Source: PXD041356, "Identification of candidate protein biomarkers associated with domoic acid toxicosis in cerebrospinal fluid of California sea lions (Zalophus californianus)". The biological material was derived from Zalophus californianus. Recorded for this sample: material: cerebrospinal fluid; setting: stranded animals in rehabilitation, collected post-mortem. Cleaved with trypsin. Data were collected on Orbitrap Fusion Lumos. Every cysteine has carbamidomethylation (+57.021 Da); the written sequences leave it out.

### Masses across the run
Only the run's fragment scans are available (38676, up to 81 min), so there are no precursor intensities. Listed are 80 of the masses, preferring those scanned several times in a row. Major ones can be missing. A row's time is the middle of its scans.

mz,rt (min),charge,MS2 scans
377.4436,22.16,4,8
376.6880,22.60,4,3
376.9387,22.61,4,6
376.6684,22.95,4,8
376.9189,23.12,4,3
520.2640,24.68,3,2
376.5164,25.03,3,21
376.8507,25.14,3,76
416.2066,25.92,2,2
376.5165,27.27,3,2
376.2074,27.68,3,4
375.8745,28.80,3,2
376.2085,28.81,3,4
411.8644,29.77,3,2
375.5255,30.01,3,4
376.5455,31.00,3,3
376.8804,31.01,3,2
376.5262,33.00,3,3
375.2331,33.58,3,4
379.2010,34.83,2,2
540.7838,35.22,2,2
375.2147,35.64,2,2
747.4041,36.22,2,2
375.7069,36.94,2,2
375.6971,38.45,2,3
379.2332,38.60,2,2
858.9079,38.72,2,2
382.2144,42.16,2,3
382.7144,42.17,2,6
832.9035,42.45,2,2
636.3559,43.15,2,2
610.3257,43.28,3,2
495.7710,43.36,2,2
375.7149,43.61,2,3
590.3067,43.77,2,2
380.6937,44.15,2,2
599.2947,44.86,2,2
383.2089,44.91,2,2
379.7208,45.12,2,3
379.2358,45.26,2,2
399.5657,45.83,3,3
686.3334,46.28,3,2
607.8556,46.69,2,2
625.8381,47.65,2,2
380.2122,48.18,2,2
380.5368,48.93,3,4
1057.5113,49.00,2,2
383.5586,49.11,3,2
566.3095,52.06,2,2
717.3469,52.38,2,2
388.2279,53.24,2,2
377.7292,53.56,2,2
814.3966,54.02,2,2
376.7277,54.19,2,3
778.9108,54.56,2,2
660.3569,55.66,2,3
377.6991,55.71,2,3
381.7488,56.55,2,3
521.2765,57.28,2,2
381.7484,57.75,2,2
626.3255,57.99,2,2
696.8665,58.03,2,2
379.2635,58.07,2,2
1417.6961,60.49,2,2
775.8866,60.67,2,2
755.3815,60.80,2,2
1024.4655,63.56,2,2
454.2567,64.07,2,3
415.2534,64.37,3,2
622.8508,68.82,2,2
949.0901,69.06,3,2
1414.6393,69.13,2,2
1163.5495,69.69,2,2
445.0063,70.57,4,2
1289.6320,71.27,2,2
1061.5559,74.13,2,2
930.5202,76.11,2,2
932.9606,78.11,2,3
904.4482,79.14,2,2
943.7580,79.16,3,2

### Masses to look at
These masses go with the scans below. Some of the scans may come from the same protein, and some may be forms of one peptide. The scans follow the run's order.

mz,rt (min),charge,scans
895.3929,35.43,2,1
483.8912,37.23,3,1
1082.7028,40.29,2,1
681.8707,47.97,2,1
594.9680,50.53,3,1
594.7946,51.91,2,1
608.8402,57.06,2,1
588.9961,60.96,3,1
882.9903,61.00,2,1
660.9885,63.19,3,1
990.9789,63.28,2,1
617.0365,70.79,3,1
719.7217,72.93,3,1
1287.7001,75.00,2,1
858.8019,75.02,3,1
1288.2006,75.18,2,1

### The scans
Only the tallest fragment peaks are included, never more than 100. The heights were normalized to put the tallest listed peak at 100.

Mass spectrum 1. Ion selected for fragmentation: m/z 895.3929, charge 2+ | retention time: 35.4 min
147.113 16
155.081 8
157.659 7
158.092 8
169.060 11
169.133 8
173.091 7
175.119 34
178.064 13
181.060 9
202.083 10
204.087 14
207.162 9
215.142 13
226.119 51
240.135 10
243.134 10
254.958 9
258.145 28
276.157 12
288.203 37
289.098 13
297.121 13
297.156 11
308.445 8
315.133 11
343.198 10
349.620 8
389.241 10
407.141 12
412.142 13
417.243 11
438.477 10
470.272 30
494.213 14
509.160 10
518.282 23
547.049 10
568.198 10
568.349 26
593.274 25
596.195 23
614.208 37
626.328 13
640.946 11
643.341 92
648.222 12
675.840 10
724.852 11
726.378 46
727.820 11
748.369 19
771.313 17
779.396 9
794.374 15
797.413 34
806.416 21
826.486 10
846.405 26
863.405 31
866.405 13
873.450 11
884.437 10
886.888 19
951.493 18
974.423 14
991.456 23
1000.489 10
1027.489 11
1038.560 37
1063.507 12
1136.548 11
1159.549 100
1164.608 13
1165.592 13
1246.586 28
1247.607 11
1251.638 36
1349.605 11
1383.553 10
Annotation: 1159.55 (y10) | 614.21 (b6-NH3) | 863.41 (y7) | 1246.59 (y11) | 258.15 (y2-H2O) | 991.46 (y8) | 518.28 (y4) | 748.37 (y6) | 886.89 (p-NH3++) | 147.11 (y1) | 974.42 (y8-NH3) | 297.12 (b3-H2O) | 412.14 (b4-H2O) | 276.16 (y2) | 297.16 (PAQ internal) | 169.06 (b2-NH3) | 315.13 (b3) | 389.24 (y3) | 1383.55 (b13-H2O) | 158.09 (a2)
Top hit: QGEDNSPAQDTEELEK
Chance of being right: 0.99
Source protein: Protein LYRIC isoform X1 (MTDH, A0A6J2DBZ1)

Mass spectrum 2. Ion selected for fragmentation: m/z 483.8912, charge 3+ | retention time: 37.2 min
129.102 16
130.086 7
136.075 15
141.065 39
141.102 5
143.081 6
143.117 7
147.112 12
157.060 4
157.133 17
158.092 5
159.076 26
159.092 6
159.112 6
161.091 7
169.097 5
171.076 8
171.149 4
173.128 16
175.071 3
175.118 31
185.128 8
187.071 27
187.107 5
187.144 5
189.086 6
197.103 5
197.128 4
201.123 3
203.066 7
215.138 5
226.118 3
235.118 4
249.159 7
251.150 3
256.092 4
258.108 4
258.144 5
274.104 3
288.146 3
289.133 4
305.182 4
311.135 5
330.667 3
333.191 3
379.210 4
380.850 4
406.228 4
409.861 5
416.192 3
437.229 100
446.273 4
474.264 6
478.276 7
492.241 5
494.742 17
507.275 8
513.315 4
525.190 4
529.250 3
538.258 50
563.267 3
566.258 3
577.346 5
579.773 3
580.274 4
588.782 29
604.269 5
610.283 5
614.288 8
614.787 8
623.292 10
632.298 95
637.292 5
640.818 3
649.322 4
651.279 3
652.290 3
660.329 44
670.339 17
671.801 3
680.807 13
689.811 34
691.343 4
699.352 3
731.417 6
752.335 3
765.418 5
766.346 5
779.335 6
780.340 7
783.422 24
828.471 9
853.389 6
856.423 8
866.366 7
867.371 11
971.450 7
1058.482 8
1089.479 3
Annotation: 437.23 (y7++) | 632.30 (y11++) | 538.26 (y9++) | 660.33 (y5) | 689.81 (y12++) | 175.12 (y1) | 588.78 (y10++) | 187.07 (b2) | 159.08 (a2) | 494.74 (y8++) | 680.81 (y12-H2O++) | 623.29 (y11-H2O++) | 856.42 (y7-NH3) | 1058.48 (y9-NH3) | 171.08 (ST-H2O internal) | 203.07 (DS internal) | 971.45 (y8-NH3) | 161.09 (ST-CO internal) | 189.09 (ST internal) | 159.09 (W immonium) | 169.10 (PA internal) | 492.24 (y3) | 141.10 (PA-CO internal) | 158.09 (y1-NH3) | 289.13 (y2-NH3) | 256.09 (b3-H2O) | 580.27 (y10-NH3++) | 579.77 (y10-H2O++) | 529.25 (y9-H2O++) | 416.19 (SDGR internal) | 175.07 (DS-CO internal) | 274.10 (b3) | 330.67 (y5++)
Top hit: ADSTSDGRPAWMR
Chance of being right: 0.99
Source protein: Cytoplasmic dynein 1 heavy chain 1 (DYNC1H1, A0A6J2B1C6)

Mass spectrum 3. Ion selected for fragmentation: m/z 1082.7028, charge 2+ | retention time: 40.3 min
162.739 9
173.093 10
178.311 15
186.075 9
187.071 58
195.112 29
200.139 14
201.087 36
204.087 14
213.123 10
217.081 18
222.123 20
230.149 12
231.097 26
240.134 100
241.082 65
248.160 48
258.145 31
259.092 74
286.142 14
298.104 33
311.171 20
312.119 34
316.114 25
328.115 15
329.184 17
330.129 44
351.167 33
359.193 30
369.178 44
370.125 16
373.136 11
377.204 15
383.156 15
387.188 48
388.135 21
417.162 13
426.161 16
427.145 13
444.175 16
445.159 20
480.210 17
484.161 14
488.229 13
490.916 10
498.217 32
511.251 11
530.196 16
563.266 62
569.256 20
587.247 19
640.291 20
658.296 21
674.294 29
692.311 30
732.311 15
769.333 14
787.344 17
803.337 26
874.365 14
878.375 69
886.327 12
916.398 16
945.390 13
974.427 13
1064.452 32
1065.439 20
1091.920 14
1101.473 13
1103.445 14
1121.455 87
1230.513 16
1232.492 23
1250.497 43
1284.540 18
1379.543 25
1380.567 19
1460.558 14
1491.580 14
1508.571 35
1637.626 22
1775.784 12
Annotation: no assignments
Top hit: no peptide assigned

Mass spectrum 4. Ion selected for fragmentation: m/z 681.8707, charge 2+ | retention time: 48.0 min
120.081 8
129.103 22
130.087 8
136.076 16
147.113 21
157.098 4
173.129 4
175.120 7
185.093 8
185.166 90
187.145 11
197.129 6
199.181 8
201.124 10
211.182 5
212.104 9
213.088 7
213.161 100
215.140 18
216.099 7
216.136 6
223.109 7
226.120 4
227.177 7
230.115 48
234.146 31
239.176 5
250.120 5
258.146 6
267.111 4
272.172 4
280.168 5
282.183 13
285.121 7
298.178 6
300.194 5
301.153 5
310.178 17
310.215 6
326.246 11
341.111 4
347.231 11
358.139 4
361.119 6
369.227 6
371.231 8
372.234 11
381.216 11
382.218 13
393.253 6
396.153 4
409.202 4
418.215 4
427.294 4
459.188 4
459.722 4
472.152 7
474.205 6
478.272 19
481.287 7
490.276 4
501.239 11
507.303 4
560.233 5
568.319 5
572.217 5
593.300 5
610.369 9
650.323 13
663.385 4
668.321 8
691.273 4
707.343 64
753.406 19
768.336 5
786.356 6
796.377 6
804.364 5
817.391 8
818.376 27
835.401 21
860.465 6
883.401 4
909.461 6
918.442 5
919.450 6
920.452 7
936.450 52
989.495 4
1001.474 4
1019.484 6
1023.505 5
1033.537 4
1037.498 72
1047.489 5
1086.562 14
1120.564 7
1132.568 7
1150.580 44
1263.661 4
Annotation: 213.16 (b2) | 185.17 (a2) | 1037.50 (y10) | 707.34 (y7) | 936.45 (y9) | 230.12 (TQ internal) | 1150.58 (y11) | 234.15 (y2) | 818.38 (y8-NH3) | 129.10 (y1-H2O) | 835.40 (y8) | 147.11 (y1) | 478.27 (y4) | 215.14 (LT internal) | 650.32 (y6) | 326.25 (b3) | 347.23 (y3) | 187.15 (LT-CO internal) | 201.12 (IS internal) | 212.10 (TQ-H2O internal) | 130.09 (y1-NH3) | 817.39 (y8-H2O) | 199.18 (LL-CO internal) | 1132.57 (y11-H2O) | 227.18 (LL internal) | 361.12 (GGDM internal) | 216.14 (y2-H2O) | 197.13 (LT-H2O internal) | 1019.48 (y10-H2O) | 918.44 (y9-H2O) | 593.30 (y5) | 1263.66 (y12) | 427.29 (b4) | 409.20 (y8-H2O++) | 173.13 (IS-CO internal) | 358.14 (QGGD internal) | 459.72 (y9-H2O++)
Top hit: VLLTTQGGDMISK
Chance of being right: 0.99
Source protein: Cytoplasmic dynein 1 heavy chain 1 (DYNC1H1, A0A6J2B1C6)
Apparently also in the isolation window: LEPNLQAQMYR (2+), giving 175.12 (y1) | 668.32 (y5) | 796.38 (y6) | 909.46 (y7) | 1023.51 (y8) | 1120.56 (y9)

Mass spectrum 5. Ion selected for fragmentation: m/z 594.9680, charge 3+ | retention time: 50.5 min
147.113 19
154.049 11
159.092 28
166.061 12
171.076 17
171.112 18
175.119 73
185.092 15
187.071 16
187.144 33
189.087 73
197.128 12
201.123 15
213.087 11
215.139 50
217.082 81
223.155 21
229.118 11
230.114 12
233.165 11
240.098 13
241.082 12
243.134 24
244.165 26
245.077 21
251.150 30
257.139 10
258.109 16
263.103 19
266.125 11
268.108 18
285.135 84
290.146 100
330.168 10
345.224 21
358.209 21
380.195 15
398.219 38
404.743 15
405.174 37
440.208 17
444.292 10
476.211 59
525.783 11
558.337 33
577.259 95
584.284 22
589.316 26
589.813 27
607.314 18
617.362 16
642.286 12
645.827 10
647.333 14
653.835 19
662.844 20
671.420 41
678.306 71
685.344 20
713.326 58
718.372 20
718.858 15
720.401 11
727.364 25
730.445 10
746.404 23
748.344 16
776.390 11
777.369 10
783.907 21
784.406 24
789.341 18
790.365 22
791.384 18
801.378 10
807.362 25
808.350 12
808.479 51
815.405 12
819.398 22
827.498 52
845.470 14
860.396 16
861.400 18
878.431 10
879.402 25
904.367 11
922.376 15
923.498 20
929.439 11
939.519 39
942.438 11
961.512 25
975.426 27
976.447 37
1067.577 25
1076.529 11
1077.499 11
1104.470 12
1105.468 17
Annotation: 217.08 (b2) | 175.12 (y1) | 189.09 (a2) | 808.48 (y7) | 671.42 (y6) | 939.52 (y8) | 558.34 (y5) | 589.81 (y10-NH3++) | 727.36 (y12++) | 1067.58 (y9) | 784.41 (y13++ isotope) | 783.91 (y13++) | 345.22 (y3) | 662.84 (y11++) | 653.84 (y11-H2O++) | 748.34 (b13++) | 718.86 (y12-NH3++) | 404.74 (y7++) | 525.78 (y9-NH3++) | 444.29 (y4) | 330.17 (b3)
Top hit: SELEEQQMHLNVGLR
Chance of being right: 0.99
Source protein: Cytoplasmic dynein 1 heavy chain 1 (DYNC1H1, A0A6J2B1C6)
Apparently also in the isolation window: FHLGEEFDETTADDR (3+), giving 285.14 (b2) | 290.15 (y2) | 398.22 (b3) | 405.17 (y3) | 476.21 (y4) | 577.26 (y5) | 584.28 (b5) | 678.31 (y6) | 713.33 (b6) | 860.40 (b7) | 922.38 (y8) | 975.43 (b8) | 1104.47 (b9)

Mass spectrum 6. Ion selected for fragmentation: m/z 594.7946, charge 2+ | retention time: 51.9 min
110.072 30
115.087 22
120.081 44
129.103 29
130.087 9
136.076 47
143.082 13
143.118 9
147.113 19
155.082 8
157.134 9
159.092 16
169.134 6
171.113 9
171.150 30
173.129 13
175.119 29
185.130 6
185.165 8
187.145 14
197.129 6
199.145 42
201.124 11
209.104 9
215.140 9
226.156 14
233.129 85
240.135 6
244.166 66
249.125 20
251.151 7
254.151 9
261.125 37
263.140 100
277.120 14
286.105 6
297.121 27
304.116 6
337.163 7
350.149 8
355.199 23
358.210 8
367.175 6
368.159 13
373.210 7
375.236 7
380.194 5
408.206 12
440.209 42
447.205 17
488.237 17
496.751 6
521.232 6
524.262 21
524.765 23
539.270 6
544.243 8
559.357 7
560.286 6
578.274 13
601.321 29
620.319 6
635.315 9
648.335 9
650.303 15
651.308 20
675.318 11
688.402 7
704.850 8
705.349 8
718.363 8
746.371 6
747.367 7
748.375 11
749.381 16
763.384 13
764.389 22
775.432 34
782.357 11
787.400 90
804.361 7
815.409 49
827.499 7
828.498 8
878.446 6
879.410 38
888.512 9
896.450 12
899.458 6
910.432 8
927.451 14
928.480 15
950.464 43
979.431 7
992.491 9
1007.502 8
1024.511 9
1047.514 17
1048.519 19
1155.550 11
Annotation: 263.14 (y2) | 136.08 (Y immonium) | 120.08 (F immonium) | 110.07 (H immonium) | 650.30 (b6) | 763.38 (b7) | 209.10 (b2) | 337.16 (b3)
Top hit: AHQANQLYPF
Chance of being right: 0.75
Source protein: Cytoplasmic dynein 1 heavy chain 1 (DYNC1H1, A0A6J2B1C6), if the peptide is right

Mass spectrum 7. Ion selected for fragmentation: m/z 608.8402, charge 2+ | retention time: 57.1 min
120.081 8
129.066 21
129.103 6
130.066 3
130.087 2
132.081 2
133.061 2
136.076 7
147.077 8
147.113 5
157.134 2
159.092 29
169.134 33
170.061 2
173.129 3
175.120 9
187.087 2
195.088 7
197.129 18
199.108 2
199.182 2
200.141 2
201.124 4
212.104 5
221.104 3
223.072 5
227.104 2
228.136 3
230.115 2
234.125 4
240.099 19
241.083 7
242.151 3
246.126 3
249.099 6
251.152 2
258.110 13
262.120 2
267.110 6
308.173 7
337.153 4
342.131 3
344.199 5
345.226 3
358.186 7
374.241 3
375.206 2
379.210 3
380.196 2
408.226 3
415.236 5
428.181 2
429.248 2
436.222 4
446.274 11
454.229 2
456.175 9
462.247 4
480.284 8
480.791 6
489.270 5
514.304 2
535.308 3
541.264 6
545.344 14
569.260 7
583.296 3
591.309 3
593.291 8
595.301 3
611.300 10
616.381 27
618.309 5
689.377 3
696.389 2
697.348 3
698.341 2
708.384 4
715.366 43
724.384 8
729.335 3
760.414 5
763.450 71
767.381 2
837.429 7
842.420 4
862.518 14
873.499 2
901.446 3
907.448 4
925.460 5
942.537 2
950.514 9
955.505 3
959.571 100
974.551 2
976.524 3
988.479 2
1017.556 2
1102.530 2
Annotation: 959.57 (y9) | 763.45 (y7) | 169.13 (PV-CO internal) | 616.38 (y6) | 240.10 (b2-H2O) | 197.13 (PV internal) | 862.52 (y8) | 545.34 (y5) | 258.11 (b2) | 446.27 (y4) | 175.12 (y1) | 120.08 (F immonium) | 241.08 (b2-NH3) | 344.20 (PVF internal) | 415.24 (PVFA internal) | 201.12 (VT internal) | 436.22 (b4-H2O) | 337.15 (b3-H2O) | 173.13 (VT-CO internal) | 345.23 (y3) | 535.31 (y10-H2O++) | 514.30 (PVFAV internal) | 942.54 (y9-NH3) | 454.23 (b4) | 429.25 (y4-NH3) | 230.12 (a2)
Top hit: EQPVFAVTGLR
Chance of being right: 0.99
Source protein: Acylglycerol kinase, mitochondrial (AGK, A0A6J2BI63)
Apparently also in the isolation window: EHLELFWSR (2+), giving 267.11 (b2) | 380.20 (b3) | 595.30 (y4) | 708.38 (y5) | 837.43 (y6) | 950.51 (y7)

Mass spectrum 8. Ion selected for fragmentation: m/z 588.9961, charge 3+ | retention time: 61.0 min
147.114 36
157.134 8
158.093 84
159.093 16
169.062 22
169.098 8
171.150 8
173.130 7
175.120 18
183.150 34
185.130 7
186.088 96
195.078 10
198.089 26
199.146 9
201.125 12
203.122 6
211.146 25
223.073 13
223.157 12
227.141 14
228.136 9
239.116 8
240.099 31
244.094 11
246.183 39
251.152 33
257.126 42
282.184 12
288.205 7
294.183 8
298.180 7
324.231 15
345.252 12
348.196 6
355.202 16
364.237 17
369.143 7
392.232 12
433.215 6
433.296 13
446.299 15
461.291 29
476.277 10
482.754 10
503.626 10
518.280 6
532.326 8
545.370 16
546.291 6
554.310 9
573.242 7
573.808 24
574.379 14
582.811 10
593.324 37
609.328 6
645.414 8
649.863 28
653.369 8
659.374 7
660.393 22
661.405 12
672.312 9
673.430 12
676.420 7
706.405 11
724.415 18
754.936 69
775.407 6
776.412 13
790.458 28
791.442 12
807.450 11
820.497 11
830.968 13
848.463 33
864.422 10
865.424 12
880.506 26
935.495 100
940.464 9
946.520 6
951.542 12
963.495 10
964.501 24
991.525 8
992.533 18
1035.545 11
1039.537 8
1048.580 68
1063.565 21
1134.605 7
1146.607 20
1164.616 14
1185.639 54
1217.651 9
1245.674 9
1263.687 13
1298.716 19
Annotation: 935.50 (y9) | 186.09 (b2) | 158.09 (a2) | 754.94 (y14++) | 1048.58 (y10) | 1185.64 (y11) | 257.13 (b3) | 246.18 (y2) | 593.32 (y11++) | 147.11 (y1) | 183.15 (PI-CO internal) | 848.46 (y8) | 251.15 (LH internal) | 240.10 (b3-NH3) | 461.29 (PILH internal) | 649.86 (y12++) | 790.46 (y15++) | 211.15 (PI internal) | 169.06 (b2-NH3) | 660.39 (y6) | 1298.72 (y12) | 364.24 (ILH internal) | 545.37 (y5) | 324.23 (PIL internal) | 446.30 (y4) | 574.38 (PILHL internal) | 282.18 (API internal) | 791.44 (y7) | 223.16 (LH-CO internal) | 201.13 (LS internal) | 345.25 (y3) | 661.41 (PILHLS internal) | 706.41 (y13++) | 503.63 (y14+++) | 199.15 (VV internal) | 239.12 (b3-H2O) | 169.10 (AP internal) | 171.15 (VV-CO internal) | 173.13 (y3++)
Top hit: NAAPILHLSGMDVTVVK
Chance of being right: 0.99
Source protein: Acylglycerol kinase, mitochondrial (AGK, A0A6J2BI63)

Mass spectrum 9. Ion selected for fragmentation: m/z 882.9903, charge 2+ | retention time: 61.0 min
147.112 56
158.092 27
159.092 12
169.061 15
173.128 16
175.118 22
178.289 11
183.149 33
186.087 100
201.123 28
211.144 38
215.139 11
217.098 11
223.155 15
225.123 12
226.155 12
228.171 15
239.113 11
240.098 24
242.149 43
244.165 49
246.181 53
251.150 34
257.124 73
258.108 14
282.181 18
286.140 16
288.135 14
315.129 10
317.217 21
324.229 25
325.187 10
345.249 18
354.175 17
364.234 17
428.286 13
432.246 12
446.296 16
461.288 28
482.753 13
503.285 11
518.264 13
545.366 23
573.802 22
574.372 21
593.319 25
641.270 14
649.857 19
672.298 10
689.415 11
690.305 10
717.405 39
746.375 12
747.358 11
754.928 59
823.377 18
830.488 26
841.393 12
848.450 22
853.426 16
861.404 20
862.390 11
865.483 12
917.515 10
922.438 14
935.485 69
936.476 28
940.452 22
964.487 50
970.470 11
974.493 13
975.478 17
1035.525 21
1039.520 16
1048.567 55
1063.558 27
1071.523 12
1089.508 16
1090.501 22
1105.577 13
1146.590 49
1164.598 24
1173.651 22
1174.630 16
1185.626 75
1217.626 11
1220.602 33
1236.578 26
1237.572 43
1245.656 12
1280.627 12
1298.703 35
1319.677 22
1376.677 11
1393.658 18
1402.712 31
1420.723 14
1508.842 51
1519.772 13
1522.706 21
Same neutral mass as scan 8, at another charge and at about the same time. The peaks in common include scan 8's y8, y9, y10, y11, y11++, y12, y12++ and y14++.
Annotation: 186.09 (b2) | 1185.63 (y11) | 257.12 (b3) | 935.49 (y9) | 754.93 (y14++) | 147.11 (y1) | 1048.57 (y10) | 246.18 (y2) | 1508.84 (y14) | 717.41 (b7) | 211.14 (PI internal) | 1298.70 (y12) | 251.15 (LH internal) | 1220.60 (b12) | 183.15 (PI-CO internal) | 1402.71 (b14-H2O) | 201.12 (LS internal) | 461.29 (PILH internal) | 158.09 (a2) | 830.49 (b8) | 593.32 (y11++) | 324.23 (PIL internal) | 240.10 (b3-NH3) | 545.37 (y5) | 1319.68 (b13) | 848.45 (y8) | 574.37 (PILHL internal) | 649.86 (y12++) | 282.18 (API internal) | 345.25 (y3) | 364.23 (ILH internal) | 354.18 (b4) | 173.13 (LS-CO internal) | 446.30 (y4) | 169.06 (b2-NH3) | 223.16 (LH-CO internal) | 228.17 (y2-H2O) | 1420.72 (b14) | 1519.77 (b15) | 1105.58 (b11) | 428.29 (y4-H2O) | 239.11 (b3-H2O) | 917.52 (b9)
Top hit: NAAPILHLSGMDVTVVK
Chance of being right: 0.99
Source protein: Acylglycerol kinase, mitochondrial (AGK, A0A6J2BI63)

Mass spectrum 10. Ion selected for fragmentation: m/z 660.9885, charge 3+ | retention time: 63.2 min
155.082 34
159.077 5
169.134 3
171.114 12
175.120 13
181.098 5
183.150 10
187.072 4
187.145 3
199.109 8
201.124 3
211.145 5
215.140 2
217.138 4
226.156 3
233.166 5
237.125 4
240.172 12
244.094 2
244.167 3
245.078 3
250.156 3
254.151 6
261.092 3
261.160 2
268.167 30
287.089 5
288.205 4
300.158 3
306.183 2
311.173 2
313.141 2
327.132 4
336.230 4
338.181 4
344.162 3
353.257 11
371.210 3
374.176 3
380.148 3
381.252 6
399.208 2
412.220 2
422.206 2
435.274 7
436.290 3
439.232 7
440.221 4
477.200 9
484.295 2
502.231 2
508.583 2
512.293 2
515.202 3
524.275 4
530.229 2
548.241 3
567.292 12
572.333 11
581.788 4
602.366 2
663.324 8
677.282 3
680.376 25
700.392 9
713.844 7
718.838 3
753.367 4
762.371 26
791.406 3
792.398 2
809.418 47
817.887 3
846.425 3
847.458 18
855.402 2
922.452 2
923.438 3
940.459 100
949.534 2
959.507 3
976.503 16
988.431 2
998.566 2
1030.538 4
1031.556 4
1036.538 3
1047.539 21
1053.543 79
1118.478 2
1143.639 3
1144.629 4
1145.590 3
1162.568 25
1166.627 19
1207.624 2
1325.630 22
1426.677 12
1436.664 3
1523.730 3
Annotation: 762.37 (y12++) | 1162.57 (y9) | 1325.63 (y10) | 1047.54 (y8) | 847.46 (y6) | 976.50 (y7) | 175.12 (y1) | 1426.68 (y11) | 572.33 (y4) | 700.39 (y5) | 477.20 (PTYD internal) | 663.32 (y10++) | 435.27 (y3) | 713.84 (y11++) | 254.15 (b3-H2O) | 159.08 (b2) | 581.79 (y9++) | 440.22 (b5-H2O) | 288.21 (y2) | 753.37 (y12-H2O++) | 524.28 (y8++) | 1523.73 (y12) | 300.16 (IGE internal) | 244.17 (a3) | 677.28 (PTYDAE internal) | 380.15 (TYD internal) | 817.89 (y13-H2O++) | 548.24 (PTYDA internal) | 855.40 (y14++) | 311.17 (b4-H2O)
Top hit: GTIGEPTYDAEFQHFLR
Chance of being right: 0.99
Source protein: Cytoplasmic dynein 1 heavy chain 1 (DYNC1H1, A0A6J2B1C6)
Apparently also in the isolation window: GPILMELQTYR (2+), giving 155.08 (b2) | 268.17 (b3) | 338.18 (y2) | 381.25 (b4) | 439.23 (y3) | 512.29 (b5) | 567.29 (y4) | 680.38 (y5) | 809.42 (y6) | 940.46 (y7) | 1053.54 (y8) | 1166.63 (y9)

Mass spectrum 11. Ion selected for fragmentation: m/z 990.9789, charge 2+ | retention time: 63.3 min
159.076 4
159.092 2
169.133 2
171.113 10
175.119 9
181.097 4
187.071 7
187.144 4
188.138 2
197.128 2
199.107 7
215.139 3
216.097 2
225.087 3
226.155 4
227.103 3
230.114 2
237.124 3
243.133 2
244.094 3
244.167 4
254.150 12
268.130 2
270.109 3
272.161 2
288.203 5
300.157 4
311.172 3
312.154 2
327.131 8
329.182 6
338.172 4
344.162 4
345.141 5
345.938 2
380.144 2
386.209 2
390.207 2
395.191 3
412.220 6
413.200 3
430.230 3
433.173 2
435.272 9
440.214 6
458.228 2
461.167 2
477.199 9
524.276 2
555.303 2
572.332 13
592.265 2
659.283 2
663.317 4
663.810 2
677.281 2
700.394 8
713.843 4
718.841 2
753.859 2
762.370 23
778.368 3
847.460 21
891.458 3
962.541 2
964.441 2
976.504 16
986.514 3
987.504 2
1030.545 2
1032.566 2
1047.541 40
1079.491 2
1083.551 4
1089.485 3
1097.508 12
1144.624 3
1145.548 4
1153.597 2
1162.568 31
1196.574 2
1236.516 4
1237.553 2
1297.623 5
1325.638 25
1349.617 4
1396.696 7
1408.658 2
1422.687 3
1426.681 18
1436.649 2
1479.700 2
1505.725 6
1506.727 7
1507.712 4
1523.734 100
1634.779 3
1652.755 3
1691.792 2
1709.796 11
The same neutral mass as scan 10, at another charge and at about the same time. Recurring here: that scan's y8++, y9, y10, y10++, y11, y11++, y12 and y12++.
Annotation: 1523.73 (y12) | 1047.54 (y8) | 1162.57 (y9) | 1325.64 (y10) | 762.37 (y12++) | 847.46 (y6) | 1426.68 (y11) | 976.50 (y7) | 572.33 (y4) | 254.15 (b3-H2O) | 1709.80 (y14) | 171.11 (IG internal) | 175.12 (y1) | 477.20 (PTYD internal) | 435.27 (y3) | 700.39 (y5) | 1506.73 (y12-H2O isotope) | 187.07 (GE internal) | 199.11 (PT internal) | 1505.73 (y12-H2O) | 329.18 (b4) | 440.21 (b5-H2O) | 288.20 (y2) | 181.10 (PT-H2O internal) | 300.16 (IGE internal) | 187.14 (TI-CO internal) | 1145.55 (y9-NH3) | 713.84 (y11++) | 663.32 (y10++) | 159.08 (b2) | 244.17 (a3) | 311.17 (b4-H2O) | 227.10 (EP internal) | 430.23 (a5) | 1634.78 (y13-H2O) | 215.14 (TI internal) | 524.28 (y8++) | 1408.66 (y11-H2O) | 272.16 (b3) | 677.28 (PTYDAE internal) | 555.30 (y4-NH3) | 380.14 (TYD internal) | 753.86 (y12-NH3++) | 1691.79 (y14-H2O) | 197.13 (TI-H2O internal) | 458.23 (b5)
Top hit: GTIGEPTYDAEFQHFLR
Chance of being right: 0.99
Source protein: Cytoplasmic dynein 1 heavy chain 1 (DYNC1H1, A0A6J2B1C6)

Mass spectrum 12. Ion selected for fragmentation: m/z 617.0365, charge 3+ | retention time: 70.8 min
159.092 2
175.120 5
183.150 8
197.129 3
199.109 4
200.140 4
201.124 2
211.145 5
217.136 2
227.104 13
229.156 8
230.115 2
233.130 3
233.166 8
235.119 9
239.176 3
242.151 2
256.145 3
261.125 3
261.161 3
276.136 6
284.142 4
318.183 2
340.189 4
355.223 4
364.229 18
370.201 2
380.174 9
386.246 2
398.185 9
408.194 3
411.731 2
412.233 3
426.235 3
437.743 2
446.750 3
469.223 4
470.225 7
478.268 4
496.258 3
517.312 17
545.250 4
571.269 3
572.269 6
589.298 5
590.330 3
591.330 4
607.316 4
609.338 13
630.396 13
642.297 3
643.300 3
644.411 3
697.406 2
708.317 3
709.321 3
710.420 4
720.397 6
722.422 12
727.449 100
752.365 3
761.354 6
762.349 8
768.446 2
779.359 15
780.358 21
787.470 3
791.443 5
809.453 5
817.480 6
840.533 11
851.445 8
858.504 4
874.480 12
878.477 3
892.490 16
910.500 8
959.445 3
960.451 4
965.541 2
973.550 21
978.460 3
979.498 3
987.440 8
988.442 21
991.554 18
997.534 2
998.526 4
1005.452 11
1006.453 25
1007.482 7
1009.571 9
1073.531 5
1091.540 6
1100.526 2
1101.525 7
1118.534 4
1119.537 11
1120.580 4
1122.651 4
Annotation: 727.45 (y6) | 991.55 (b10-H2O) | 364.23 (y6++) | 517.31 (y4) | 892.49 (b9-H2O) | 609.34 (b6) | 630.40 (y5) | 722.42 (b7) | 840.53 (y7) | 1009.57 (b10) | 910.50 (b9) | 175.12 (y1) | 809.45 (b8) | 791.44 (b8-H2O) | 710.42 (y6-NH3) | 355.22 (y6-H2O++) | 591.33 (b6-H2O) | 1122.65 (b11) | 446.75 (b9-H2O++) | 768.45 (y14++) | 201.12 (b2)
Top hit: LSLSHAISTVLPLTQLR
Chance of being right: 0.99
Source protein: Cytoplasmic dynein 1 heavy chain 1 (DYNC1H1, A0A6J2B1C6)

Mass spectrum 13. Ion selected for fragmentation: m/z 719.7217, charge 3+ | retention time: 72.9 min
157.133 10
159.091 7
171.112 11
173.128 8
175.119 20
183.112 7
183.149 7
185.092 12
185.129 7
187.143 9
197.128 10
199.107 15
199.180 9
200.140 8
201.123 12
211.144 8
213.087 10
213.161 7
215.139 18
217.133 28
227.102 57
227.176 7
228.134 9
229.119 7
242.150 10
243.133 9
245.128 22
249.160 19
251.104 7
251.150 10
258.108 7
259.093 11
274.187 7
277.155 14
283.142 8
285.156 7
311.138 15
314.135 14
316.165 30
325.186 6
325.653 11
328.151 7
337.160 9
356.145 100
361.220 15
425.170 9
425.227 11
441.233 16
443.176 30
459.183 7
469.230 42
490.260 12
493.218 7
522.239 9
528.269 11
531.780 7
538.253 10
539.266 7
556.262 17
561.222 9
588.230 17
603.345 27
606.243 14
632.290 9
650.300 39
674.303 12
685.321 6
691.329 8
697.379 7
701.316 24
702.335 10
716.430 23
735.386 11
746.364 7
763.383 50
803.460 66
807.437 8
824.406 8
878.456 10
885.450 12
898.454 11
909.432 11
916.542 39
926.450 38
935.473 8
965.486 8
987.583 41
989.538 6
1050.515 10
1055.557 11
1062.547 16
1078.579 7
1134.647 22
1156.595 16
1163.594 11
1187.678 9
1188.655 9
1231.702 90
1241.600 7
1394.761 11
Annotation: 1231.70 (y11) | 803.46 (y7) | 763.38 (b7) | 987.58 (y9) | 650.30 (b6) | 916.54 (y8) | 926.45 (b8) | 316.17 (PFA internal) | 603.35 (y5) | 716.43 (y6) | 1134.65 (y10) | 175.12 (y1) | 361.22 (y3) | 490.26 (y4) | 909.43 (b8-NH3) | 325.65 (b6++) | 1394.76 (y12) | 735.39 (a7) | 898.45 (a8) | 522.24 (b5) | 632.29 (b6-H2O) | 337.16 (b3) | 746.36 (b7-NH3) | 1241.60 (b11) | 274.19 (y2)
Top hit: AHQANQLYPFAISLIESVR
Chance of being right: 0.99
Source protein: Cytoplasmic dynein 1 heavy chain 1 (DYNC1H1, A0A6J2B1C6)

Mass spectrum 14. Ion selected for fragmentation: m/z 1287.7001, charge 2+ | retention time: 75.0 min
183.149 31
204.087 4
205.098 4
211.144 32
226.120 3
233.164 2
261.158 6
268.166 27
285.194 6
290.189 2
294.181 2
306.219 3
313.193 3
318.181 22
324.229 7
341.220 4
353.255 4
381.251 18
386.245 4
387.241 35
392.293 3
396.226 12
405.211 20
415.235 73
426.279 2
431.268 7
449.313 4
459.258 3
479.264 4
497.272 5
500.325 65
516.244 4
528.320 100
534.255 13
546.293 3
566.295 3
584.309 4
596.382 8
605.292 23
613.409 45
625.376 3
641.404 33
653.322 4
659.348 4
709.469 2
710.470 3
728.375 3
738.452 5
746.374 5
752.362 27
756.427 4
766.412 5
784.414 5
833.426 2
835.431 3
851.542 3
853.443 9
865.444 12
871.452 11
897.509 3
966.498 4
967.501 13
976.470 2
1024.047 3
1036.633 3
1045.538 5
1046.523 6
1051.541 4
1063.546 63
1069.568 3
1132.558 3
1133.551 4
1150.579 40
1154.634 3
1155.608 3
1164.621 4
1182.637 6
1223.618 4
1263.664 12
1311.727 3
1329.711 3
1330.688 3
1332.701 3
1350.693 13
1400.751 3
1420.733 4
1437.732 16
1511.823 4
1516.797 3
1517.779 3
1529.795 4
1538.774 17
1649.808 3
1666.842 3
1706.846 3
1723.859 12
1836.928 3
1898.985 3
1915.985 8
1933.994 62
Annotation: 528.32 (b5) | 415.24 (PIGF internal) | 500.33 (a5) | 1063.55 (y10) | 1933.99 (y19) | 613.41 (a6) | 1150.58 (y11) | 641.40 (b6) | 211.14 (b2) | 183.15 (a2) | 752.36 (y7) | 268.17 (PIG internal) | 605.29 (y6) | 318.18 (y3) | 405.21 (y4) | 381.25 (b4) | 1538.77 (y15) | 1437.73 (y14) | 534.26 (y5) | 1350.69 (y13) | 967.50 (y19++) | 1723.86 (y17) | 396.23 (PLGQ internal) | 865.44 (y8) | 1263.66 (y12) | 1915.99 (y19-H2O) | 431.27 (IGFI internal) | 324.23 (b3) | 261.16 (y2) | 1182.64 (y23++) | 1046.52 (y10-NH3) | 738.45 (b7) | 1045.54 (y10-H2O) | 497.27 (PLGQT internal) | 516.24 (y5-H2O) | 353.26 (a4) | 966.50 (y9) | 205.10 (GF internal) | 584.31 (PLGQTS internal) | 1133.55 (y11-NH3) | 1649.81 (y16-NH3) | 1024.05 (y20++) | 1666.84 (y16) | 1132.56 (y11-H2O) | 1836.93 (y18) | 1706.85 (y17-NH3) | 625.38 (PIGFIP internal) | 1311.73 (b13) | 851.54 (b8) | 1036.63 (b10) | 306.22 (b3-H2O)
Top hit: IPIGFIPLGQTSSLSPTLFAESGNK
Chance of being right: 0.99
Source protein: Acylglycerol kinase, mitochondrial (AGK, A0A6J2BI63)

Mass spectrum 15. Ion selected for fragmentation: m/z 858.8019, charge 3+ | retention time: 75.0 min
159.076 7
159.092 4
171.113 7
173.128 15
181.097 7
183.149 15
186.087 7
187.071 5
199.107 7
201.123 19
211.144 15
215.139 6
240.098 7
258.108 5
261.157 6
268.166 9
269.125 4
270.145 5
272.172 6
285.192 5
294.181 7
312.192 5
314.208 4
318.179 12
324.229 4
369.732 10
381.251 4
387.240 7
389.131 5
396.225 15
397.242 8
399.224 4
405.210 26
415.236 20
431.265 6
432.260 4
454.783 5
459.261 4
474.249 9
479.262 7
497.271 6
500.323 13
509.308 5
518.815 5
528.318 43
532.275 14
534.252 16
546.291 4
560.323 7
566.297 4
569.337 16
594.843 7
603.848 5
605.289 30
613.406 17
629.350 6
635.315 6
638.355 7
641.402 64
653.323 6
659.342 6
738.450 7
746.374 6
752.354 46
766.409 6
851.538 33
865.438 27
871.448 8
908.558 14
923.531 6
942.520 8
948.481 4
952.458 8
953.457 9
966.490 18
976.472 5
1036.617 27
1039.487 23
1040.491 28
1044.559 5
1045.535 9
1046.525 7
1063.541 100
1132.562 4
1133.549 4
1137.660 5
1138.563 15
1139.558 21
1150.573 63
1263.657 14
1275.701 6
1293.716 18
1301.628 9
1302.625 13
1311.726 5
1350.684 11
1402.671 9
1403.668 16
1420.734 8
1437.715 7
The same neutral mass as scan 14, at another charge and at about the same time. The peaks in common include that scan's y7, y8, y9, y10, y11, y12, y13 and y14.
Annotation: 1063.54 (y10) | 641.40 (b6) | 1150.57 (y11) | 752.35 (y7) | 528.32 (b5) | 851.54 (b8) | 605.29 (y6) | 865.44 (y8) | 1036.62 (b10) | 405.21 (y4) | 415.24 (PIGF internal) | 201.12 (SL internal) | 966.49 (y9) | 1293.72 (b13-H2O) | 613.41 (a6) | 534.25 (y5) | 173.13 (SL-CO internal) | 396.23 (PLGQ internal) | 211.14 (b2) | 183.15 (a2) | 908.56 (b9) | 532.28 (y10++) | 1263.66 (y12) | 500.32 (a5) | 318.18 (y3) | 1350.68 (y13) | 1045.54 (y10-H2O) | 268.17 (PIG internal) | 171.11 (IG internal) | 199.11 (PT internal) | 186.09 (GQ internal) | 738.45 (b7) | 1437.72 (y14) | 181.10 (PT-H2O internal) | 294.18 (PTL-H2O internal) | 1046.53 (y10-NH3) | 497.27 (PLGQT internal) | 659.34 (PTLFAE internal) | 431.27 (IGFI internal) | 215.14 (TL internal) | 261.16 (y2) | 1311.73 (b13) | 1137.66 (b11) | 312.19 (PTL internal) | 324.23 (b3) | 1132.56 (y11-H2O) | 1133.55 (y11-NH3) | 948.48 (y9-H2O) | 381.25 (b4) | 399.22 (LSPT internal) | 459.26 (PTLF internal)
Top hit: IPIGFIPLGQTSSLSPTLFAESGNK
Chance of being right: 0.95
Source protein: Acylglycerol kinase, mitochondrial (AGK, A0A6J2BI63)

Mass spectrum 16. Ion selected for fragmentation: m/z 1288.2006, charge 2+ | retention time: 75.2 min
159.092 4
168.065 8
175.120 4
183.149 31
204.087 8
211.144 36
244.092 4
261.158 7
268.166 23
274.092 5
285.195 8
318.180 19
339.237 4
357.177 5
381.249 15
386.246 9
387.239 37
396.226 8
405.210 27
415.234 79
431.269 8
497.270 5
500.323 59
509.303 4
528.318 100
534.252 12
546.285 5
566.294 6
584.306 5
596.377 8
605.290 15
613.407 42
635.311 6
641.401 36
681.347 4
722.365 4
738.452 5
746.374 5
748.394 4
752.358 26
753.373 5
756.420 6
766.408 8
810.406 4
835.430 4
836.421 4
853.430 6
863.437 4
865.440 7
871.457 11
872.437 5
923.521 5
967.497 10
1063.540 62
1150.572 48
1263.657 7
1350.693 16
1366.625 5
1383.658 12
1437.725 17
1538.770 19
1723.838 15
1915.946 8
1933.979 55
Annotation: 528.32 (b5) | 415.23 (PIGF internal) | 1063.54 (y10) | 500.32 (a5) | 1933.98 (y19) | 1150.57 (y11) | 613.41 (a6) | 641.40 (b6) | 211.14 (b2) | 183.15 (a2) | 405.21 (y4) | 752.36 (y7) | 268.17 (PIG internal) | 318.18 (y3) | 1538.77 (y15) | 1437.73 (y14) | 1350.69 (y13) | 1723.84 (y17) | 381.25 (b4) | 605.29 (y6) | 534.25 (y5) | 967.50 (y19++) | 396.23 (PLGQ internal) | 1263.66 (y12) | 865.44 (y8) | 261.16 (y2) | 853.43 (y17-H2O++) | 738.45 (b7) | 497.27 (PLGQT internal) | 584.31 (PLGQTS internal)
Top hit: IPIGFIPLGQTSSLSPTLFAESGNK picked at isotope +1
Chance of being right: 0.99
Source protein: Acylglycerol kinase, mitochondrial (AGK, A0A6J2BI63)

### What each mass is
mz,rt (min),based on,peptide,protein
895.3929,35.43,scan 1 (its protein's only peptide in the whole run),QGEDNSPAQDTEELEK,MTDH (rests on one peptide)
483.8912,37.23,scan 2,ADSTSDGRPAWMR,DYNC1H1
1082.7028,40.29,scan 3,unknown,-
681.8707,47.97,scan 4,VLLTTQGGDMISK,DYNC1H1
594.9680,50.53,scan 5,SELEEQQMHLNVGLR,DYNC1H1
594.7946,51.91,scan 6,AHQANQLYPF (uncertain),"DYNC1H1, if the peptide is right"
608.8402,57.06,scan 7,EQPVFAVTGLR,AGK
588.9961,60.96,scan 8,NAAPILHLSGMDVTVVK,AGK
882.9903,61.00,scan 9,NAAPILHLSGMDVTVVK,AGK
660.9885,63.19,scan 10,GTIGEPTYDAEFQHFLR,DYNC1H1
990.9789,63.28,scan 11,GTIGEPTYDAEFQHFLR,DYNC1H1
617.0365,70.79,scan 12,LSLSHAISTVLPLTQLR,DYNC1H1
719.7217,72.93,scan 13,AHQANQLYPFAISLIESVR,DYNC1H1
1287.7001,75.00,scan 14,IPIGFIPLGQTSSLSPTLFAESGNK,AGK
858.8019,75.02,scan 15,IPIGFIPLGQTSSLSPTLFAESGNK,AGK
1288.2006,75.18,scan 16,IPIGFIPLGQTSSLSPTLFAESGNK picked at isotope +1,AGK

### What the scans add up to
- Scans 2, 4, 5, 10, 11, 12 and 13: 6 peptides of Cytoplasmic dynein 1 heavy chain 1 (DYNC1H1, A0A6J2B1C6). These scans cover residues 768-786, 3192-3206, 3894-3910, 4330-4342, 4366-4378 and 4575-4591 of its 4646 residues. Scan 6 may belong here too.
- Scans 7, 8, 9, 14, 15 and 16: 3 peptides of Acylglycerol kinase, mitochondrial (AGK, A0A6J2BI63). These scans cover residues 83-99, 147-171 and 200-210 of its 421 residues.